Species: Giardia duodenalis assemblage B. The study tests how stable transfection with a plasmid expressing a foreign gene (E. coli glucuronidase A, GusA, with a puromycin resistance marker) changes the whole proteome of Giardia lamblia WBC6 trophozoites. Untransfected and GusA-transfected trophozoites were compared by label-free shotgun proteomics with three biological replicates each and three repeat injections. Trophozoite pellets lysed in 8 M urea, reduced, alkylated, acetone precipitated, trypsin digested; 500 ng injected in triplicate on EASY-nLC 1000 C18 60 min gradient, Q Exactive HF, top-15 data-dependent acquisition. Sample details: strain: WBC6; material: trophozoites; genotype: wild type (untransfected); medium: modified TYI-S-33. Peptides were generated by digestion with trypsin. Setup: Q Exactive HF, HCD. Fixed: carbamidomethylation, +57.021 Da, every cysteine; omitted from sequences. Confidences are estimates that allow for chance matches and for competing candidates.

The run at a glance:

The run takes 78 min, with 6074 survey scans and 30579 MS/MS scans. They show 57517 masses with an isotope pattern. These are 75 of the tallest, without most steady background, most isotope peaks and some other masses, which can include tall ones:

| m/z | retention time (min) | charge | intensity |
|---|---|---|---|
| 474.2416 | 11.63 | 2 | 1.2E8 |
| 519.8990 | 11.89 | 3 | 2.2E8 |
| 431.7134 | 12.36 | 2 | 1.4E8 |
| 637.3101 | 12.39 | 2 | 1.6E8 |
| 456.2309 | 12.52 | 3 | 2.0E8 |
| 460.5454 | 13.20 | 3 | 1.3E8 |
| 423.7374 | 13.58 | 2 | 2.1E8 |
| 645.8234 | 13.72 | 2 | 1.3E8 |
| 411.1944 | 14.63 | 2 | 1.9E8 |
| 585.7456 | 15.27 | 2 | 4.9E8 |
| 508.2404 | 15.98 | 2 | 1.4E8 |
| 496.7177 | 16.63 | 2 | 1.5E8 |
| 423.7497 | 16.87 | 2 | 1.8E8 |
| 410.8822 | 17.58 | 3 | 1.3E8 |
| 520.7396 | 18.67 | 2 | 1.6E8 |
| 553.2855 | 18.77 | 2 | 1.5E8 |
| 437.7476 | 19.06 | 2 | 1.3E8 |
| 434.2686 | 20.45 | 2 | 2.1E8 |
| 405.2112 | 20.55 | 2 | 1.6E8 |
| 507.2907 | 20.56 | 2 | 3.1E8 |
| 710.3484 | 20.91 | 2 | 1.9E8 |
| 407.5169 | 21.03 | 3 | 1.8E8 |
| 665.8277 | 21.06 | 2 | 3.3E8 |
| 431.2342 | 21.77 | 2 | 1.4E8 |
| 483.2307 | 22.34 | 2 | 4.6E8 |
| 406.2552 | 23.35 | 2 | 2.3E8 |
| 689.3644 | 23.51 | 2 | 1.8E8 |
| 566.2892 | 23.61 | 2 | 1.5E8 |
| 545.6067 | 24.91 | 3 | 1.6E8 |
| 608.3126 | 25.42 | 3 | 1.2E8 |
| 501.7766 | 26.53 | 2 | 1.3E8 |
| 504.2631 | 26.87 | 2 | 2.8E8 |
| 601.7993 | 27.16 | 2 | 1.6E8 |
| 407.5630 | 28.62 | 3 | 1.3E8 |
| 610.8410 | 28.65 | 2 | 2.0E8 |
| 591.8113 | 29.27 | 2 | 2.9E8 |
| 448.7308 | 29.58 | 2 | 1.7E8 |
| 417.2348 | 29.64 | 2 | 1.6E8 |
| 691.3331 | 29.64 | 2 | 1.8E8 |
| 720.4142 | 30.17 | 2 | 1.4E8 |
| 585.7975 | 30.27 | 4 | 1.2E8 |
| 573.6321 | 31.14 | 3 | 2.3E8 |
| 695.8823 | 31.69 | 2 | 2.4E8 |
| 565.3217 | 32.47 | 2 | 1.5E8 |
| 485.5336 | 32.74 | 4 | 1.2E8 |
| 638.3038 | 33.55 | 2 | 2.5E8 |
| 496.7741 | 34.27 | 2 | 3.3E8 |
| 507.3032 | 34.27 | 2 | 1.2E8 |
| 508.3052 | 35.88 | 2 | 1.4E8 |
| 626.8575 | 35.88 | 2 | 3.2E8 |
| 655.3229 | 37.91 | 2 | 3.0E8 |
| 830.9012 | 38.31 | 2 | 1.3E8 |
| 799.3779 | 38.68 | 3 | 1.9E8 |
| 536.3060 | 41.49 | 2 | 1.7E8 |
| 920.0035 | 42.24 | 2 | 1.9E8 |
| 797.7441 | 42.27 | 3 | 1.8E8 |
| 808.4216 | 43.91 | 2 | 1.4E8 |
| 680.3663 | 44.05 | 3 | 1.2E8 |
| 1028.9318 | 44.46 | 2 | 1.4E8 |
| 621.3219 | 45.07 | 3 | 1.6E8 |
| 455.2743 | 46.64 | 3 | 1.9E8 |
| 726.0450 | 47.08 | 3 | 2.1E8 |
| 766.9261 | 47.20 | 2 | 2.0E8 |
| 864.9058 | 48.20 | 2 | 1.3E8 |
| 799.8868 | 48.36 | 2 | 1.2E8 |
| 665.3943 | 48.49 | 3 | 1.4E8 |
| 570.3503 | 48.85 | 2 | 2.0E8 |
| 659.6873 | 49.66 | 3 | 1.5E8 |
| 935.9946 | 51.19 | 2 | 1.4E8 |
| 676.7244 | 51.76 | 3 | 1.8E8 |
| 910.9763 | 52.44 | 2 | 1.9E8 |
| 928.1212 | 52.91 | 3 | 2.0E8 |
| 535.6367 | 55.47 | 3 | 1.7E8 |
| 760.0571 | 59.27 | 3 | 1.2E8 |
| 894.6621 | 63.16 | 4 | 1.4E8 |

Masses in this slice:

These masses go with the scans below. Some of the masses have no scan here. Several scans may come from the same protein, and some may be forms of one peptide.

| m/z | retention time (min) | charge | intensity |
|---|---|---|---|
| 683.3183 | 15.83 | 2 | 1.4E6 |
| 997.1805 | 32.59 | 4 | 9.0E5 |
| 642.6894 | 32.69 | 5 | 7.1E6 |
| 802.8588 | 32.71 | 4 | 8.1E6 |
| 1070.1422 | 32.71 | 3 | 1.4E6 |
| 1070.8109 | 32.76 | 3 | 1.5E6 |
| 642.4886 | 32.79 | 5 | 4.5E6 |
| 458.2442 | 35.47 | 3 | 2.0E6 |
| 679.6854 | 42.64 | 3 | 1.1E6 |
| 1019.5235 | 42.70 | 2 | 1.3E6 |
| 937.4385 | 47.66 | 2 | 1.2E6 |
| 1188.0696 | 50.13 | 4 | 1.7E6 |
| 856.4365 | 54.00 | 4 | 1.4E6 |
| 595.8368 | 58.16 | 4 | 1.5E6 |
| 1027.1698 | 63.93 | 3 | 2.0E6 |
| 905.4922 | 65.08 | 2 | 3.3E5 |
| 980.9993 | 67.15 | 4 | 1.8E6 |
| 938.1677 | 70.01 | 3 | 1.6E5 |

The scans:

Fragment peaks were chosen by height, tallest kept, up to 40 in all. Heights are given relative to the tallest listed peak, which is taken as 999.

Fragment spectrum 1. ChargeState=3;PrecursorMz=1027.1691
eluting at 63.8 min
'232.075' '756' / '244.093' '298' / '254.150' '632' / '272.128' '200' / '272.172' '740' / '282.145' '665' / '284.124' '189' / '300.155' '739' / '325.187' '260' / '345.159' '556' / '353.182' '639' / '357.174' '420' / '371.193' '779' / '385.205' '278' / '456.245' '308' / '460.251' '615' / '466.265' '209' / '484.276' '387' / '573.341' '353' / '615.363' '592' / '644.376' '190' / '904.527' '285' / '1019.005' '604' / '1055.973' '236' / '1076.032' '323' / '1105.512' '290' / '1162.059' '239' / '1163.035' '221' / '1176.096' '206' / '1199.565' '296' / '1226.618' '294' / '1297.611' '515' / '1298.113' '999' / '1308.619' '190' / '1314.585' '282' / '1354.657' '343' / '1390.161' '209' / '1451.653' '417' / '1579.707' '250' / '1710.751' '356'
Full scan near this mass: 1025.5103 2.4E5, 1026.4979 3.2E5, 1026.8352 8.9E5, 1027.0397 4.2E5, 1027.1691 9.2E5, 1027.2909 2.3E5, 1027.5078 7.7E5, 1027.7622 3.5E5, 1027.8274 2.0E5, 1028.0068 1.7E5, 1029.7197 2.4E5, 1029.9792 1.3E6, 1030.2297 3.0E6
Top candidate: EGIAIGDVIVVDSVMQHDFNCYPFVPR at M+2 (0.99)
Assigned peaks:
  1298.11 y22++ M+1
  371.19 b4
  272.17 y2
  300.16 b3
  282.15 b3-H2O
  353.18 b4-H2O
  615.36 y5
  1297.61 y22++
  1451.65 y11
  484.28 b5
  1710.75 y13
  1199.57 y9
  1105.51 y18++
  1314.59 y10
  385.21 int IGDV
  1579.71 y12
  1162.06 y19++
  1055.97 y17++
  466.27 b5-H2O

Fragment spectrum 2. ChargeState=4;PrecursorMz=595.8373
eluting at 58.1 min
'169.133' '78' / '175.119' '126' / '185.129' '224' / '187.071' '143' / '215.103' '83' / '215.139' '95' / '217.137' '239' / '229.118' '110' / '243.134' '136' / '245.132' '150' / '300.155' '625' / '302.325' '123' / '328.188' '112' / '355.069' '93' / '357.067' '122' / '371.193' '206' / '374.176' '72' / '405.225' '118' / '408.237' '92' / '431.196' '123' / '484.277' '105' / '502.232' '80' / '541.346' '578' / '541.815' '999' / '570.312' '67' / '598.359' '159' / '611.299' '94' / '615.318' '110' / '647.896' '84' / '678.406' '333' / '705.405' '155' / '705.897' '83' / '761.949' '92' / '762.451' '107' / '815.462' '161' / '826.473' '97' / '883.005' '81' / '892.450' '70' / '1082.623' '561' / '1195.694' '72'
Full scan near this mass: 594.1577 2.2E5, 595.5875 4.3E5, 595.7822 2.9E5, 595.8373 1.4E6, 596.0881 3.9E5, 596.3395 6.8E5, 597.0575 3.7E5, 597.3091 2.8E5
Top candidate: AIDALMLELDVLPGLHHPGVLR at M+1 (0.99)
Assigned peaks:
  541.82 y10++
  300.16 b3
  541.35 y5
  1082.62 y10
  678.41 y6
  217.14 int LM-CO
  185.13 b2
  371.19 b4
  815.46 y7
  598.36 y11++
  705.41 y13++
  245.13 int LM
  187.07 int DA
  243.13 int LE
  175.12 y1
  431.20 int DALM
  405.23 int PGLH
  328.19 int LDV
  615.32 b6
  229.12 int ID
  762.45 y14++ M+1
  484.28 b5
  826.47 y15++
  215.14 int LE-CO
  408.24 y7++
  761.95 y14++
  647.90 y12++
  215.10 int DV
  883.01 y16++
  374.18 int MLE

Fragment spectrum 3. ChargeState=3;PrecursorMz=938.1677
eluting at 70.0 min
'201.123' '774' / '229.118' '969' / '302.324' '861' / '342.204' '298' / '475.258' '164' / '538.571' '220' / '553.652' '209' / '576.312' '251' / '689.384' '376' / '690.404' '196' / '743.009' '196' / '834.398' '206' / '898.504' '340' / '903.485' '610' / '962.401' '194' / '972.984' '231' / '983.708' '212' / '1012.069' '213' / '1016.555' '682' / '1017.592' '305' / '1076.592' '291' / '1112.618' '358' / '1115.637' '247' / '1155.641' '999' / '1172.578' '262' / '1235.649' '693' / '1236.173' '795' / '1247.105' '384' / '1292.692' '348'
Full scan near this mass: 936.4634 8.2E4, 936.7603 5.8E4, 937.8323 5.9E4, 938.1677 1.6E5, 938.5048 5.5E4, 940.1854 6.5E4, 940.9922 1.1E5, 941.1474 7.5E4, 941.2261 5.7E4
Top candidate: DLLCSAENIRPVLSQVLDVITQATR at M+1 (0.85)
Assigned peaks:
  1155.64 y21++
  229.12 b2
  201.12 a2
  1235.65 y22++
  1016.56 y9
  903.49 y8
  689.38 y6
  342.20 b3
  1076.59 y19++
  1172.58 b10
  576.31 y5
  1115.64 y10
  1012.07 y18++
  475.26 y4

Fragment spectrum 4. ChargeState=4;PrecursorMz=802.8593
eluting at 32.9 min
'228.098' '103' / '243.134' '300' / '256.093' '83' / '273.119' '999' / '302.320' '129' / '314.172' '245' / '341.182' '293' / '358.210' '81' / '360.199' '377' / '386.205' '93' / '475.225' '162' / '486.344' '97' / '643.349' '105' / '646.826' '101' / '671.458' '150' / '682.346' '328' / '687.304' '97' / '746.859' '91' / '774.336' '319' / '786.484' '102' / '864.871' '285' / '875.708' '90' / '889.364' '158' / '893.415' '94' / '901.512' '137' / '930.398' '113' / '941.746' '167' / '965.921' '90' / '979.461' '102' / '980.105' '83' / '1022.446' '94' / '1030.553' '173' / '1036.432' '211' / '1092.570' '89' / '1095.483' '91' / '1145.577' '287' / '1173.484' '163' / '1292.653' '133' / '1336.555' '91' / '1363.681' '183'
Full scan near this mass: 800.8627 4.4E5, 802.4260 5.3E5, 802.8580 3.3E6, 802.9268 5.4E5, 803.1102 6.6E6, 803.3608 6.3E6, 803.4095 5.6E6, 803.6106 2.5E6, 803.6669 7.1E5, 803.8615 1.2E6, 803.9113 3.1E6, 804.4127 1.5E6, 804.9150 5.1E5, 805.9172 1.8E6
Top candidate: SNALAQGEEHQLAMPGHTYHFDSPDDQGR (0.99)
Assigned peaks:
  273.12 b3
  360.20 y3
  774.34 y7
  864.87 y15++
  1036.43 y9
  941.75 y25+++
  1173.48 y10
  475.23 y4
  889.36 y8
  930.40 y16++
  687.30 y6
  1022.45 y18++
  386.21 b4
  1336.56 y11
  256.09 b3-NH3
  358.21 a4
Further peaks fit a co-eluting peptide: LEAFDEDDGKIVVR [z=2] - b2 243.13, b3 314.17, y6 671.46, y7 786.48, y8 901.51, y9 1030.55, y10 1145.58, y11 1292.65, y12 1363.68

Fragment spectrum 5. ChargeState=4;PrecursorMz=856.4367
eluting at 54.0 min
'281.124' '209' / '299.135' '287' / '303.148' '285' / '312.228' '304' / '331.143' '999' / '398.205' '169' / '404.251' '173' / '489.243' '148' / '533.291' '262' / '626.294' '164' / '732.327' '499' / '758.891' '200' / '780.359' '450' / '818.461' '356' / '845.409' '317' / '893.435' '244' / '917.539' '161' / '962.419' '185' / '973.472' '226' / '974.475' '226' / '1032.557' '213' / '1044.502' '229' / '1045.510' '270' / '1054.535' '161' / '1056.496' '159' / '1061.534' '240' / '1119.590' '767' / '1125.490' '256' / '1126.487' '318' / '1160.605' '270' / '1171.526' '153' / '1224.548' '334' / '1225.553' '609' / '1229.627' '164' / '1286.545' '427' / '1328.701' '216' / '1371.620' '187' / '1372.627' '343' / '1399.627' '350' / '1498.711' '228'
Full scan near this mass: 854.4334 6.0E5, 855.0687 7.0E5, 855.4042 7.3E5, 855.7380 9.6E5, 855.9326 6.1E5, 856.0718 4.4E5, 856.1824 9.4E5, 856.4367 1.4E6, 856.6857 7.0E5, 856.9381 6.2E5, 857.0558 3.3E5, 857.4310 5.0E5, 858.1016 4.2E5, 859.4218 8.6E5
Top candidate: unassigned
Several fragments fit a peptide of similar m/z: LVVLDDYICSGMGLR [z=2] - b3 312.23, y8 893.44, y9 1056.50, y10 1171.53, y11 1286.55, y12 1399.63, y13 1498.71

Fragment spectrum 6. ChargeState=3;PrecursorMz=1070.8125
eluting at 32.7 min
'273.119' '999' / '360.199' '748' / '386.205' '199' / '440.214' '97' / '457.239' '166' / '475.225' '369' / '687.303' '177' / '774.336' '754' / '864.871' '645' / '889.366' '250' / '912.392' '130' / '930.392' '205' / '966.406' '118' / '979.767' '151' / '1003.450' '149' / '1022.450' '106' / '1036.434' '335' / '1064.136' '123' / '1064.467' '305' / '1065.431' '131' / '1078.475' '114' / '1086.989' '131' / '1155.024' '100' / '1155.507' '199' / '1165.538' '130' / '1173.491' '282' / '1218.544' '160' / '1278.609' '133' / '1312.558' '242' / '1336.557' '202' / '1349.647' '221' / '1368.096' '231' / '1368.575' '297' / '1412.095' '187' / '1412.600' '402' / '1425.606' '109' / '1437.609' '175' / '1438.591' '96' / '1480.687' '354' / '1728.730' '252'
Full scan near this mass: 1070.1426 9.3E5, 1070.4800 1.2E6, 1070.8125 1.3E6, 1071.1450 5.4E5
Top candidate: SNALAQGEEHQLAMPGHTYHFDSPDDQGR at M+2 (0.99)
Assigned peaks:
  273.12 b3
  774.34 y7
  360.20 y3
  864.87 y15++
  1412.60 y25++ M+1
  475.23 y4
  1480.69 b14
  1036.43 y9
  1064.47 precursor-NH3+++
  1173.49 y10
  1728.73 y15
  889.37 y8
  1312.56 y23++
  1368.10 y24-NH3++
  1349.65 b13
  930.39 y16++
  1336.56 y11
  386.21 b4
  1412.10 y25++
  687.30 y6
  1437.61 y12
  457.24 b5
  1278.61 b12
  1086.99 b20++
  1165.54 b11
  1064.14 precursor-H2O+++
  1078.48 b20-NH3++
  1022.45 y18++
  1155.02 y20++
  440.21 b5-NH3

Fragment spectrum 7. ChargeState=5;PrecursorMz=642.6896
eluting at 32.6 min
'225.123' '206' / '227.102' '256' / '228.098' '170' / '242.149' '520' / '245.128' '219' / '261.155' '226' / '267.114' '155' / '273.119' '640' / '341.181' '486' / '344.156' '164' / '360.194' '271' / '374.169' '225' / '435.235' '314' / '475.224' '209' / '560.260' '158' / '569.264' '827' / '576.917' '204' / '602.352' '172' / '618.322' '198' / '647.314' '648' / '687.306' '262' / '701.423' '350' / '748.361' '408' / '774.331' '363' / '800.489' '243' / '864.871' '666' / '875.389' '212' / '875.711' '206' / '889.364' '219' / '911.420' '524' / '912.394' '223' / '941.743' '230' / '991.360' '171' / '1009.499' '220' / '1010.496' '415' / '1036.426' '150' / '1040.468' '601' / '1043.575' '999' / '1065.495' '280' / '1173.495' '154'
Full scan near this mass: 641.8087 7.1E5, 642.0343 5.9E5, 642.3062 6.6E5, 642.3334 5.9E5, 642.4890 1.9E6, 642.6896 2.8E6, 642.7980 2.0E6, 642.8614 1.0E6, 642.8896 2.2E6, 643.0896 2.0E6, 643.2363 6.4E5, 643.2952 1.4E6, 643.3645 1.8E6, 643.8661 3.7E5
Top candidate: SNALAQGEEHQLAMPGHTYHFDSPDDQGR at M+1 (0.90)
Assigned peaks:
  864.87 y15++
  273.12 b3
  774.33 y7
  360.19 y3
  687.31 y6
  941.74 y25+++
  245.13 a3
  889.36 y8
  875.39 y23+++
  475.22 y4
  576.92 y15+++
  344.16 y6++
  1173.50 y10
  1036.43 y9

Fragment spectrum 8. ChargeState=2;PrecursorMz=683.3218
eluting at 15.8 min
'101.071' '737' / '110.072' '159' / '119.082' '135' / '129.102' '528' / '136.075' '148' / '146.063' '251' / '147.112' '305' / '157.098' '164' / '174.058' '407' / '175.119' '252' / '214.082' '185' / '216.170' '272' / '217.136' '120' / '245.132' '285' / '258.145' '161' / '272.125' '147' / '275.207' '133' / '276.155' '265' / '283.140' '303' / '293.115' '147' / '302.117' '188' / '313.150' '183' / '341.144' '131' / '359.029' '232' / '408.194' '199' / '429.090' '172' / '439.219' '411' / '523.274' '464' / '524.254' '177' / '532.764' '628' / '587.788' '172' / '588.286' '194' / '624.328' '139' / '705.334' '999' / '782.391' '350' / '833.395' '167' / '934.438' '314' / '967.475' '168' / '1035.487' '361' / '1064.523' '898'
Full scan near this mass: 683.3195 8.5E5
Top candidate: [+42.0106]-MQPGQGTTPHNR (0.99)
Assigned peaks:
  1064.52 y10
  101.07 immonium Q
  532.76 y10++
  523.27 y4
  174.06 b1
  782.39 y7
  283.14 int QPG
  175.12 y1
  146.06 a1
  588.29 y11-NH3++
  302.12 b2
  524.25 y10-NH3++
  587.79 y11-H2O++
  967.48 y9
  110.07 immonium H
  624.33 y5

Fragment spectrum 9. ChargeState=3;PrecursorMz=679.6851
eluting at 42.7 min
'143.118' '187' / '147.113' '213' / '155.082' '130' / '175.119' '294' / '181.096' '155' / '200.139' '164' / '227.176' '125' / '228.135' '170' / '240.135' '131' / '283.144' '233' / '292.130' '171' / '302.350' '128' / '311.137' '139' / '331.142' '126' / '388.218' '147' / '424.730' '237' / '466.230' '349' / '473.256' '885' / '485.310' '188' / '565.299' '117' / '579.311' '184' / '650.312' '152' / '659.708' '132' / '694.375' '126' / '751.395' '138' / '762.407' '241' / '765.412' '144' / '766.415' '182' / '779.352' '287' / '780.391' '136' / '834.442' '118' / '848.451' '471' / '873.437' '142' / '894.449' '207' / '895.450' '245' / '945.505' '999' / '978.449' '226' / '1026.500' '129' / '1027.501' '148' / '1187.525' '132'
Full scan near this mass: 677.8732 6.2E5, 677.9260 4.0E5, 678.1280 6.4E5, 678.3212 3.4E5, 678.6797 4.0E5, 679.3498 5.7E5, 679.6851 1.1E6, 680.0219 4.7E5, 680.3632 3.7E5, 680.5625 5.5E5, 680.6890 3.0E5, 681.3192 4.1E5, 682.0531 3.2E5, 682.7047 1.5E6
Top candidate: GAAPSEPPAAELPPSVAAFEK at M+1 (0.90)
Assigned peaks:
  945.51 y9
  473.26 y9++
  848.45 y8
  466.23 int PPAAE
  762.41 y15++
  424.73 y8++
  978.45 b11
  147.11 y1
  579.31 int PPAAEL
  751.40 y7
  240.14 int AAP
  565.30 y5

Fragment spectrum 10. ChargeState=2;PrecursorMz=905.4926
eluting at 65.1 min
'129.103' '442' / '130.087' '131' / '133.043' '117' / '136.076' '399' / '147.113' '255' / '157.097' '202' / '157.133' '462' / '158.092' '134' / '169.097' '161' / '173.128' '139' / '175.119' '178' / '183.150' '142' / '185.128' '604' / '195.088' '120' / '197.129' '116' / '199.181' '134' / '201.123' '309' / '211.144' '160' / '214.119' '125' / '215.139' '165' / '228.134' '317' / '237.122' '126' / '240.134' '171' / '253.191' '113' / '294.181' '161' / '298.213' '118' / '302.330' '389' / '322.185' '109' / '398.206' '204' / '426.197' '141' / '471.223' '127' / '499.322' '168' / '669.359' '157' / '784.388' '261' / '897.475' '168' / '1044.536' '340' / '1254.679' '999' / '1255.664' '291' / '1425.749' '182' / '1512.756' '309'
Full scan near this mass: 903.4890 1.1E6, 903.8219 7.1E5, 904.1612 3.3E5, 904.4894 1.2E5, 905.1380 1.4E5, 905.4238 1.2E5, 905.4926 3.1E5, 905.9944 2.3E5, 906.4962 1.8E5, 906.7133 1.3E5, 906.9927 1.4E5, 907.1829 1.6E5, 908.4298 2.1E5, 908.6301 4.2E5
Top candidate: ALISGNPLFIDDLFFK (0.99)
From: Uncharacterized protein (QR46_2221, A0A132NUP0)
Assigned peaks:
  1254.68 y10
  185.13 b2
  157.13 a2
  129.10 y1-H2O
  1044.54 y8
  201.12 int IS
  784.39 y6
  147.11 y1
  1425.75 y12
  897.48 y7
  294.18 y2
  211.14 int PL
  669.36 y5
  183.15 int PL-CO
  173.13 int IS-CO
  130.09 y1-NH3
  298.21 b3

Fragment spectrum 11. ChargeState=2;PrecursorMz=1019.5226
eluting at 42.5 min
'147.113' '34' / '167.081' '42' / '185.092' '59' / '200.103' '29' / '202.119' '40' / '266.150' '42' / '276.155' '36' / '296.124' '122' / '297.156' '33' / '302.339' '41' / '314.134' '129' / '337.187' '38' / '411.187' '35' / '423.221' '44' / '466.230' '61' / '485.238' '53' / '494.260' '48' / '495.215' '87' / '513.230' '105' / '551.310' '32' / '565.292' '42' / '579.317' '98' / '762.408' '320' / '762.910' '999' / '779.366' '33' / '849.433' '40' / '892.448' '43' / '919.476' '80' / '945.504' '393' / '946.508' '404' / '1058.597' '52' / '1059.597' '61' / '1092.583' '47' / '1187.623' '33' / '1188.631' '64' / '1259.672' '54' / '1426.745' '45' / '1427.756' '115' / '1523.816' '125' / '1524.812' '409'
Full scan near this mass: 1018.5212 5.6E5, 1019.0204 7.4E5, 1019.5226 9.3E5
Top candidate: GAAPSEPPAAELPPSVAAFEK at M+2 (0.99)
Assigned peaks:
  762.91 y15++ M+1
  1524.81 y15 M+1
  946.51 y9 M+1
  945.50 y9
  762.41 y15++
  314.13 int PSE
  1523.82 y15
  296.12 int PSE-H2O
  1427.76 y14 M+1
  513.23 b6
  579.32 int PPAAEL
  495.22 b6-H2O
  1188.63 y11 M+1
  466.23 int PPAAE
  1059.60 y10 M+1
  485.24 a6
  1058.60 y10
  494.26 y4
  1426.75 y14
  423.22 y3
  565.29 y5
  266.15 int PPA
  337.19 int PPAA
  276.16 y2
  411.19 int PSEP
  147.11 y1
  297.16 b4
  1187.62 y11
  200.10 b3

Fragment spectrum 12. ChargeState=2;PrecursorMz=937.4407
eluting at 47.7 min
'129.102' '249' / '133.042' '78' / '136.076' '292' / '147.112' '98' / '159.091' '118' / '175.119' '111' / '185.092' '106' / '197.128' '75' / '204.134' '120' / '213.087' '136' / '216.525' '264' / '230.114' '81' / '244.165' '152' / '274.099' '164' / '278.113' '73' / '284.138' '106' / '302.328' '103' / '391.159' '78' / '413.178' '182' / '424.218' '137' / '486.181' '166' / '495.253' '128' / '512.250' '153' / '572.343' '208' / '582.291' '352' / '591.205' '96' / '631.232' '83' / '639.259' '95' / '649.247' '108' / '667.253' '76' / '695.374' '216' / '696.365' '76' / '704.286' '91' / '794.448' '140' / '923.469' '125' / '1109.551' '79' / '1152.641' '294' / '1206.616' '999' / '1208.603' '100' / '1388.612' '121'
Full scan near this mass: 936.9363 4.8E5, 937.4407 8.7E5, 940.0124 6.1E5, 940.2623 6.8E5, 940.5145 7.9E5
Top candidate: ETTDGYPWEVLSAGYGK at M+1 (0.99)
Assigned peaks:
  1206.62 y11
  582.29 y6
  136.08 immonium Y
  129.10 y1-H2O
  695.37 y7
  413.18 int PWE
  486.18 b5-H2O
  512.25 int PWEV
  794.45 y8
  424.22 y4
  213.09 b2-H2O
  495.25 y5
  923.47 y9
  204.13 y2
  159.09 immonium W
  649.25 b6-H2O
  284.14 int PW
  147.11 y1
  639.26 a6
  1109.55 y10
  667.25 b6
  278.11 int GYG

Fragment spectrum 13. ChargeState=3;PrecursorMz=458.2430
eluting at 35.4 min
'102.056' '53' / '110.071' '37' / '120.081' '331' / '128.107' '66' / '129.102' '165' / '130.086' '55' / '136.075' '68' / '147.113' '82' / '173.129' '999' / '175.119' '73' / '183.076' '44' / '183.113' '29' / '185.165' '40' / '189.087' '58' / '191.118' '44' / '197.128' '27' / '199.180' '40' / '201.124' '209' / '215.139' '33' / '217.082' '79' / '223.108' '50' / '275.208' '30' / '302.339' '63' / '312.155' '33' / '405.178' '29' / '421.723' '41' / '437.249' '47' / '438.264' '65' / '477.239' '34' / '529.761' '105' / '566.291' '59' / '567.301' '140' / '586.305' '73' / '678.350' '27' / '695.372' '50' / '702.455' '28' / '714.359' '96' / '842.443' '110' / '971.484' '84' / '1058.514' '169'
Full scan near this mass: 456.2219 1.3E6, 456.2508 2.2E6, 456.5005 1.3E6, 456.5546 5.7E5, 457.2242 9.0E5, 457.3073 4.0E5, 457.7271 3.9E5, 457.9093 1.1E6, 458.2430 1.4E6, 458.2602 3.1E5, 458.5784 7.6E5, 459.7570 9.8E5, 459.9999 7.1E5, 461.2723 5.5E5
Top candidate: SIISEFQEYKK at M+1 (0.99)
Assigned peaks:
  173.13 a2
  120.08 immonium F
  201.12 b2
  1058.51 y8
  129.10 y1-H2O
  842.44 y6
  529.76 y8++
  971.48 y7
  147.11 y1
  217.08 int SE
  586.31 y9++
  136.08 immonium Y
  189.09 int SE-CO
  130.09 y1-NH3
  102.06 immonium E
  695.37 y5
  421.72 y6++
  477.24 y7-H2O++
  275.21 y2
  183.11 b2-H2O
  405.18 int EFQ
  678.35 y5-NH3

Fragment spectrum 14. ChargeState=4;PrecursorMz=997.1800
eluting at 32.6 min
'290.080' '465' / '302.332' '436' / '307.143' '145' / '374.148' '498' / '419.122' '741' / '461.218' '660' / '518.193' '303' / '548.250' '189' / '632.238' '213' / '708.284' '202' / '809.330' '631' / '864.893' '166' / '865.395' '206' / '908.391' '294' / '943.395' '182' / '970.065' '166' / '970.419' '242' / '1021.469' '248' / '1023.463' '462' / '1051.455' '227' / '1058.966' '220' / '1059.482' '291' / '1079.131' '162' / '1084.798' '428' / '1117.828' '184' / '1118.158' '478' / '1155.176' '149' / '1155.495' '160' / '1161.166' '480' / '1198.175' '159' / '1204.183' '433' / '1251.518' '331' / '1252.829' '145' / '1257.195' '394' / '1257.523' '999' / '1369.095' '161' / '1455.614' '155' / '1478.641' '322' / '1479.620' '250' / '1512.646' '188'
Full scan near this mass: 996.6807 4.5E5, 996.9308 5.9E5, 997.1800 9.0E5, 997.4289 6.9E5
Top candidate: NVCEEVTQDGDTCKTEAPGYHLNNNDLVTCSPGCK at M+3 (0.80)
Assigned peaks:
  1257.52 y33+++ M+1
  419.12 int CEE
  461.22 y4
  809.33 y7
  374.15 b3
  1118.16 y30+++ M+1
  290.08 int CE
  1023.46 y18++
  1084.80 y29+++
  1257.20 y33+++
  1478.64 y13
  518.19 int VCEE
  908.39 y8
  1021.47 y9
  1058.97 y19++
  632.24 b5
  865.40 y15++ M+1
  708.28 y6
  548.25 y5
  1117.83 y30+++
  943.40 b8-NH3
  864.89 y15++
  307.14 y2

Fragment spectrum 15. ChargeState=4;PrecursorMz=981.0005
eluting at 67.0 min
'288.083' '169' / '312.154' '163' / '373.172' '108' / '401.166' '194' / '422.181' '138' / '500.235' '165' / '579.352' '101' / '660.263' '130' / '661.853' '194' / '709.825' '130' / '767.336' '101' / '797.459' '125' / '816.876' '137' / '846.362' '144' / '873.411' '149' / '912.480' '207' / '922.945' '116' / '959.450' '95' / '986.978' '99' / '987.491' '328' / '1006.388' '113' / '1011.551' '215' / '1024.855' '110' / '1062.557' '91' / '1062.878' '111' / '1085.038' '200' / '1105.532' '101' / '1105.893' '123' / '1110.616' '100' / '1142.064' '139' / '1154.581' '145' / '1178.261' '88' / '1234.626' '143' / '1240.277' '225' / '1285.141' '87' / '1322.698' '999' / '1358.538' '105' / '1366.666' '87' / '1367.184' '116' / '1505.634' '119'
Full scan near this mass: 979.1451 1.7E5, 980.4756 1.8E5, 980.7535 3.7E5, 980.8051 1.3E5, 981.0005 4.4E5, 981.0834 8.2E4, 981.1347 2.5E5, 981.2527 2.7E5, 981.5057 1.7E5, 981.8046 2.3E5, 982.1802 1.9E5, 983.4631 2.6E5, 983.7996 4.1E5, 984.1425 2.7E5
Top candidate: TVGEAFELINLYTGKNPVQVLVDAVANSGPREDSCR at M+2 (0.85)
Assigned peaks:
  1240.28 y34+++
  1085.04 y20++
  873.41 y16++
  1154.58 y31+++
  1234.63 y23++
  1142.06 y21++
  422.18 y3
  816.88 y15++
  709.83 y13++
  922.95 y17++
  1024.86 y28+++
  767.34 y14++
  986.98 y18++
  1062.56 y29+++
  1178.26 y32+++
  1285.14 y24++
  1366.67 y25++

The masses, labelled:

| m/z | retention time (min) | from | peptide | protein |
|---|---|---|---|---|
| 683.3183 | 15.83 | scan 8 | [+42.0106]-MQPGQGTTPHNR | - |
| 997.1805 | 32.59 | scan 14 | NVCEEVTQDGDTCKTEAPGYHLNNNDLVTCSPGCK at M+3 (uncertain) | - |
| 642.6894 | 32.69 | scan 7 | SNALAQGEEHQLAMPGHTYHFDSPDDQGR at M+1 | - |
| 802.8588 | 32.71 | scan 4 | SNALAQGEEHQLAMPGHTYHFDSPDDQGR | - |
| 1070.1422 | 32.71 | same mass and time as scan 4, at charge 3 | SNALAQGEEHQLAMPGHTYHFDSPDDQGR | - |
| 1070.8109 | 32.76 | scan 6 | SNALAQGEEHQLAMPGHTYHFDSPDDQGR at M+2 | - |
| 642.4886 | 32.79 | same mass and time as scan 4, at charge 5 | SNALAQGEEHQLAMPGHTYHFDSPDDQGR | - |
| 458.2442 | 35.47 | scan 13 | SIISEFQEYKK at M+1 | - |
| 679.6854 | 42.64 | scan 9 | GAAPSEPPAAELPPSVAAFEK at M+1 | - |
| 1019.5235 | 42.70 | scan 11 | GAAPSEPPAAELPPSVAAFEK at M+2 | - |
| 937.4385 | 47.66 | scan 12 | ETTDGYPWEVLSAGYGK at M+1 | - |
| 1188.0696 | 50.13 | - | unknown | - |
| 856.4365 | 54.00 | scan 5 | unknown | - |
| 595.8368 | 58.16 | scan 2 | AIDALMLELDVLPGLHHPGVLR at M+1 | - |
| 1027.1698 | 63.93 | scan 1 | EGIAIGDVIVVDSVMQHDFNCYPFVPR at M+2 | - |
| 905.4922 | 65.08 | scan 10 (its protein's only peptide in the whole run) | ALISGNPLFIDDLFFK | Uncharacterized protein (A0A132NUP0) (rests on one peptide) |
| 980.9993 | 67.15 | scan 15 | TVGEAFELINLYTGKNPVQVLVDAVANSGPREDSCR at M+2 | - |
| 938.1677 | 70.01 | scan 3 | DLLCSAENIRPVLSQVLDVITQATR at M+1 | - |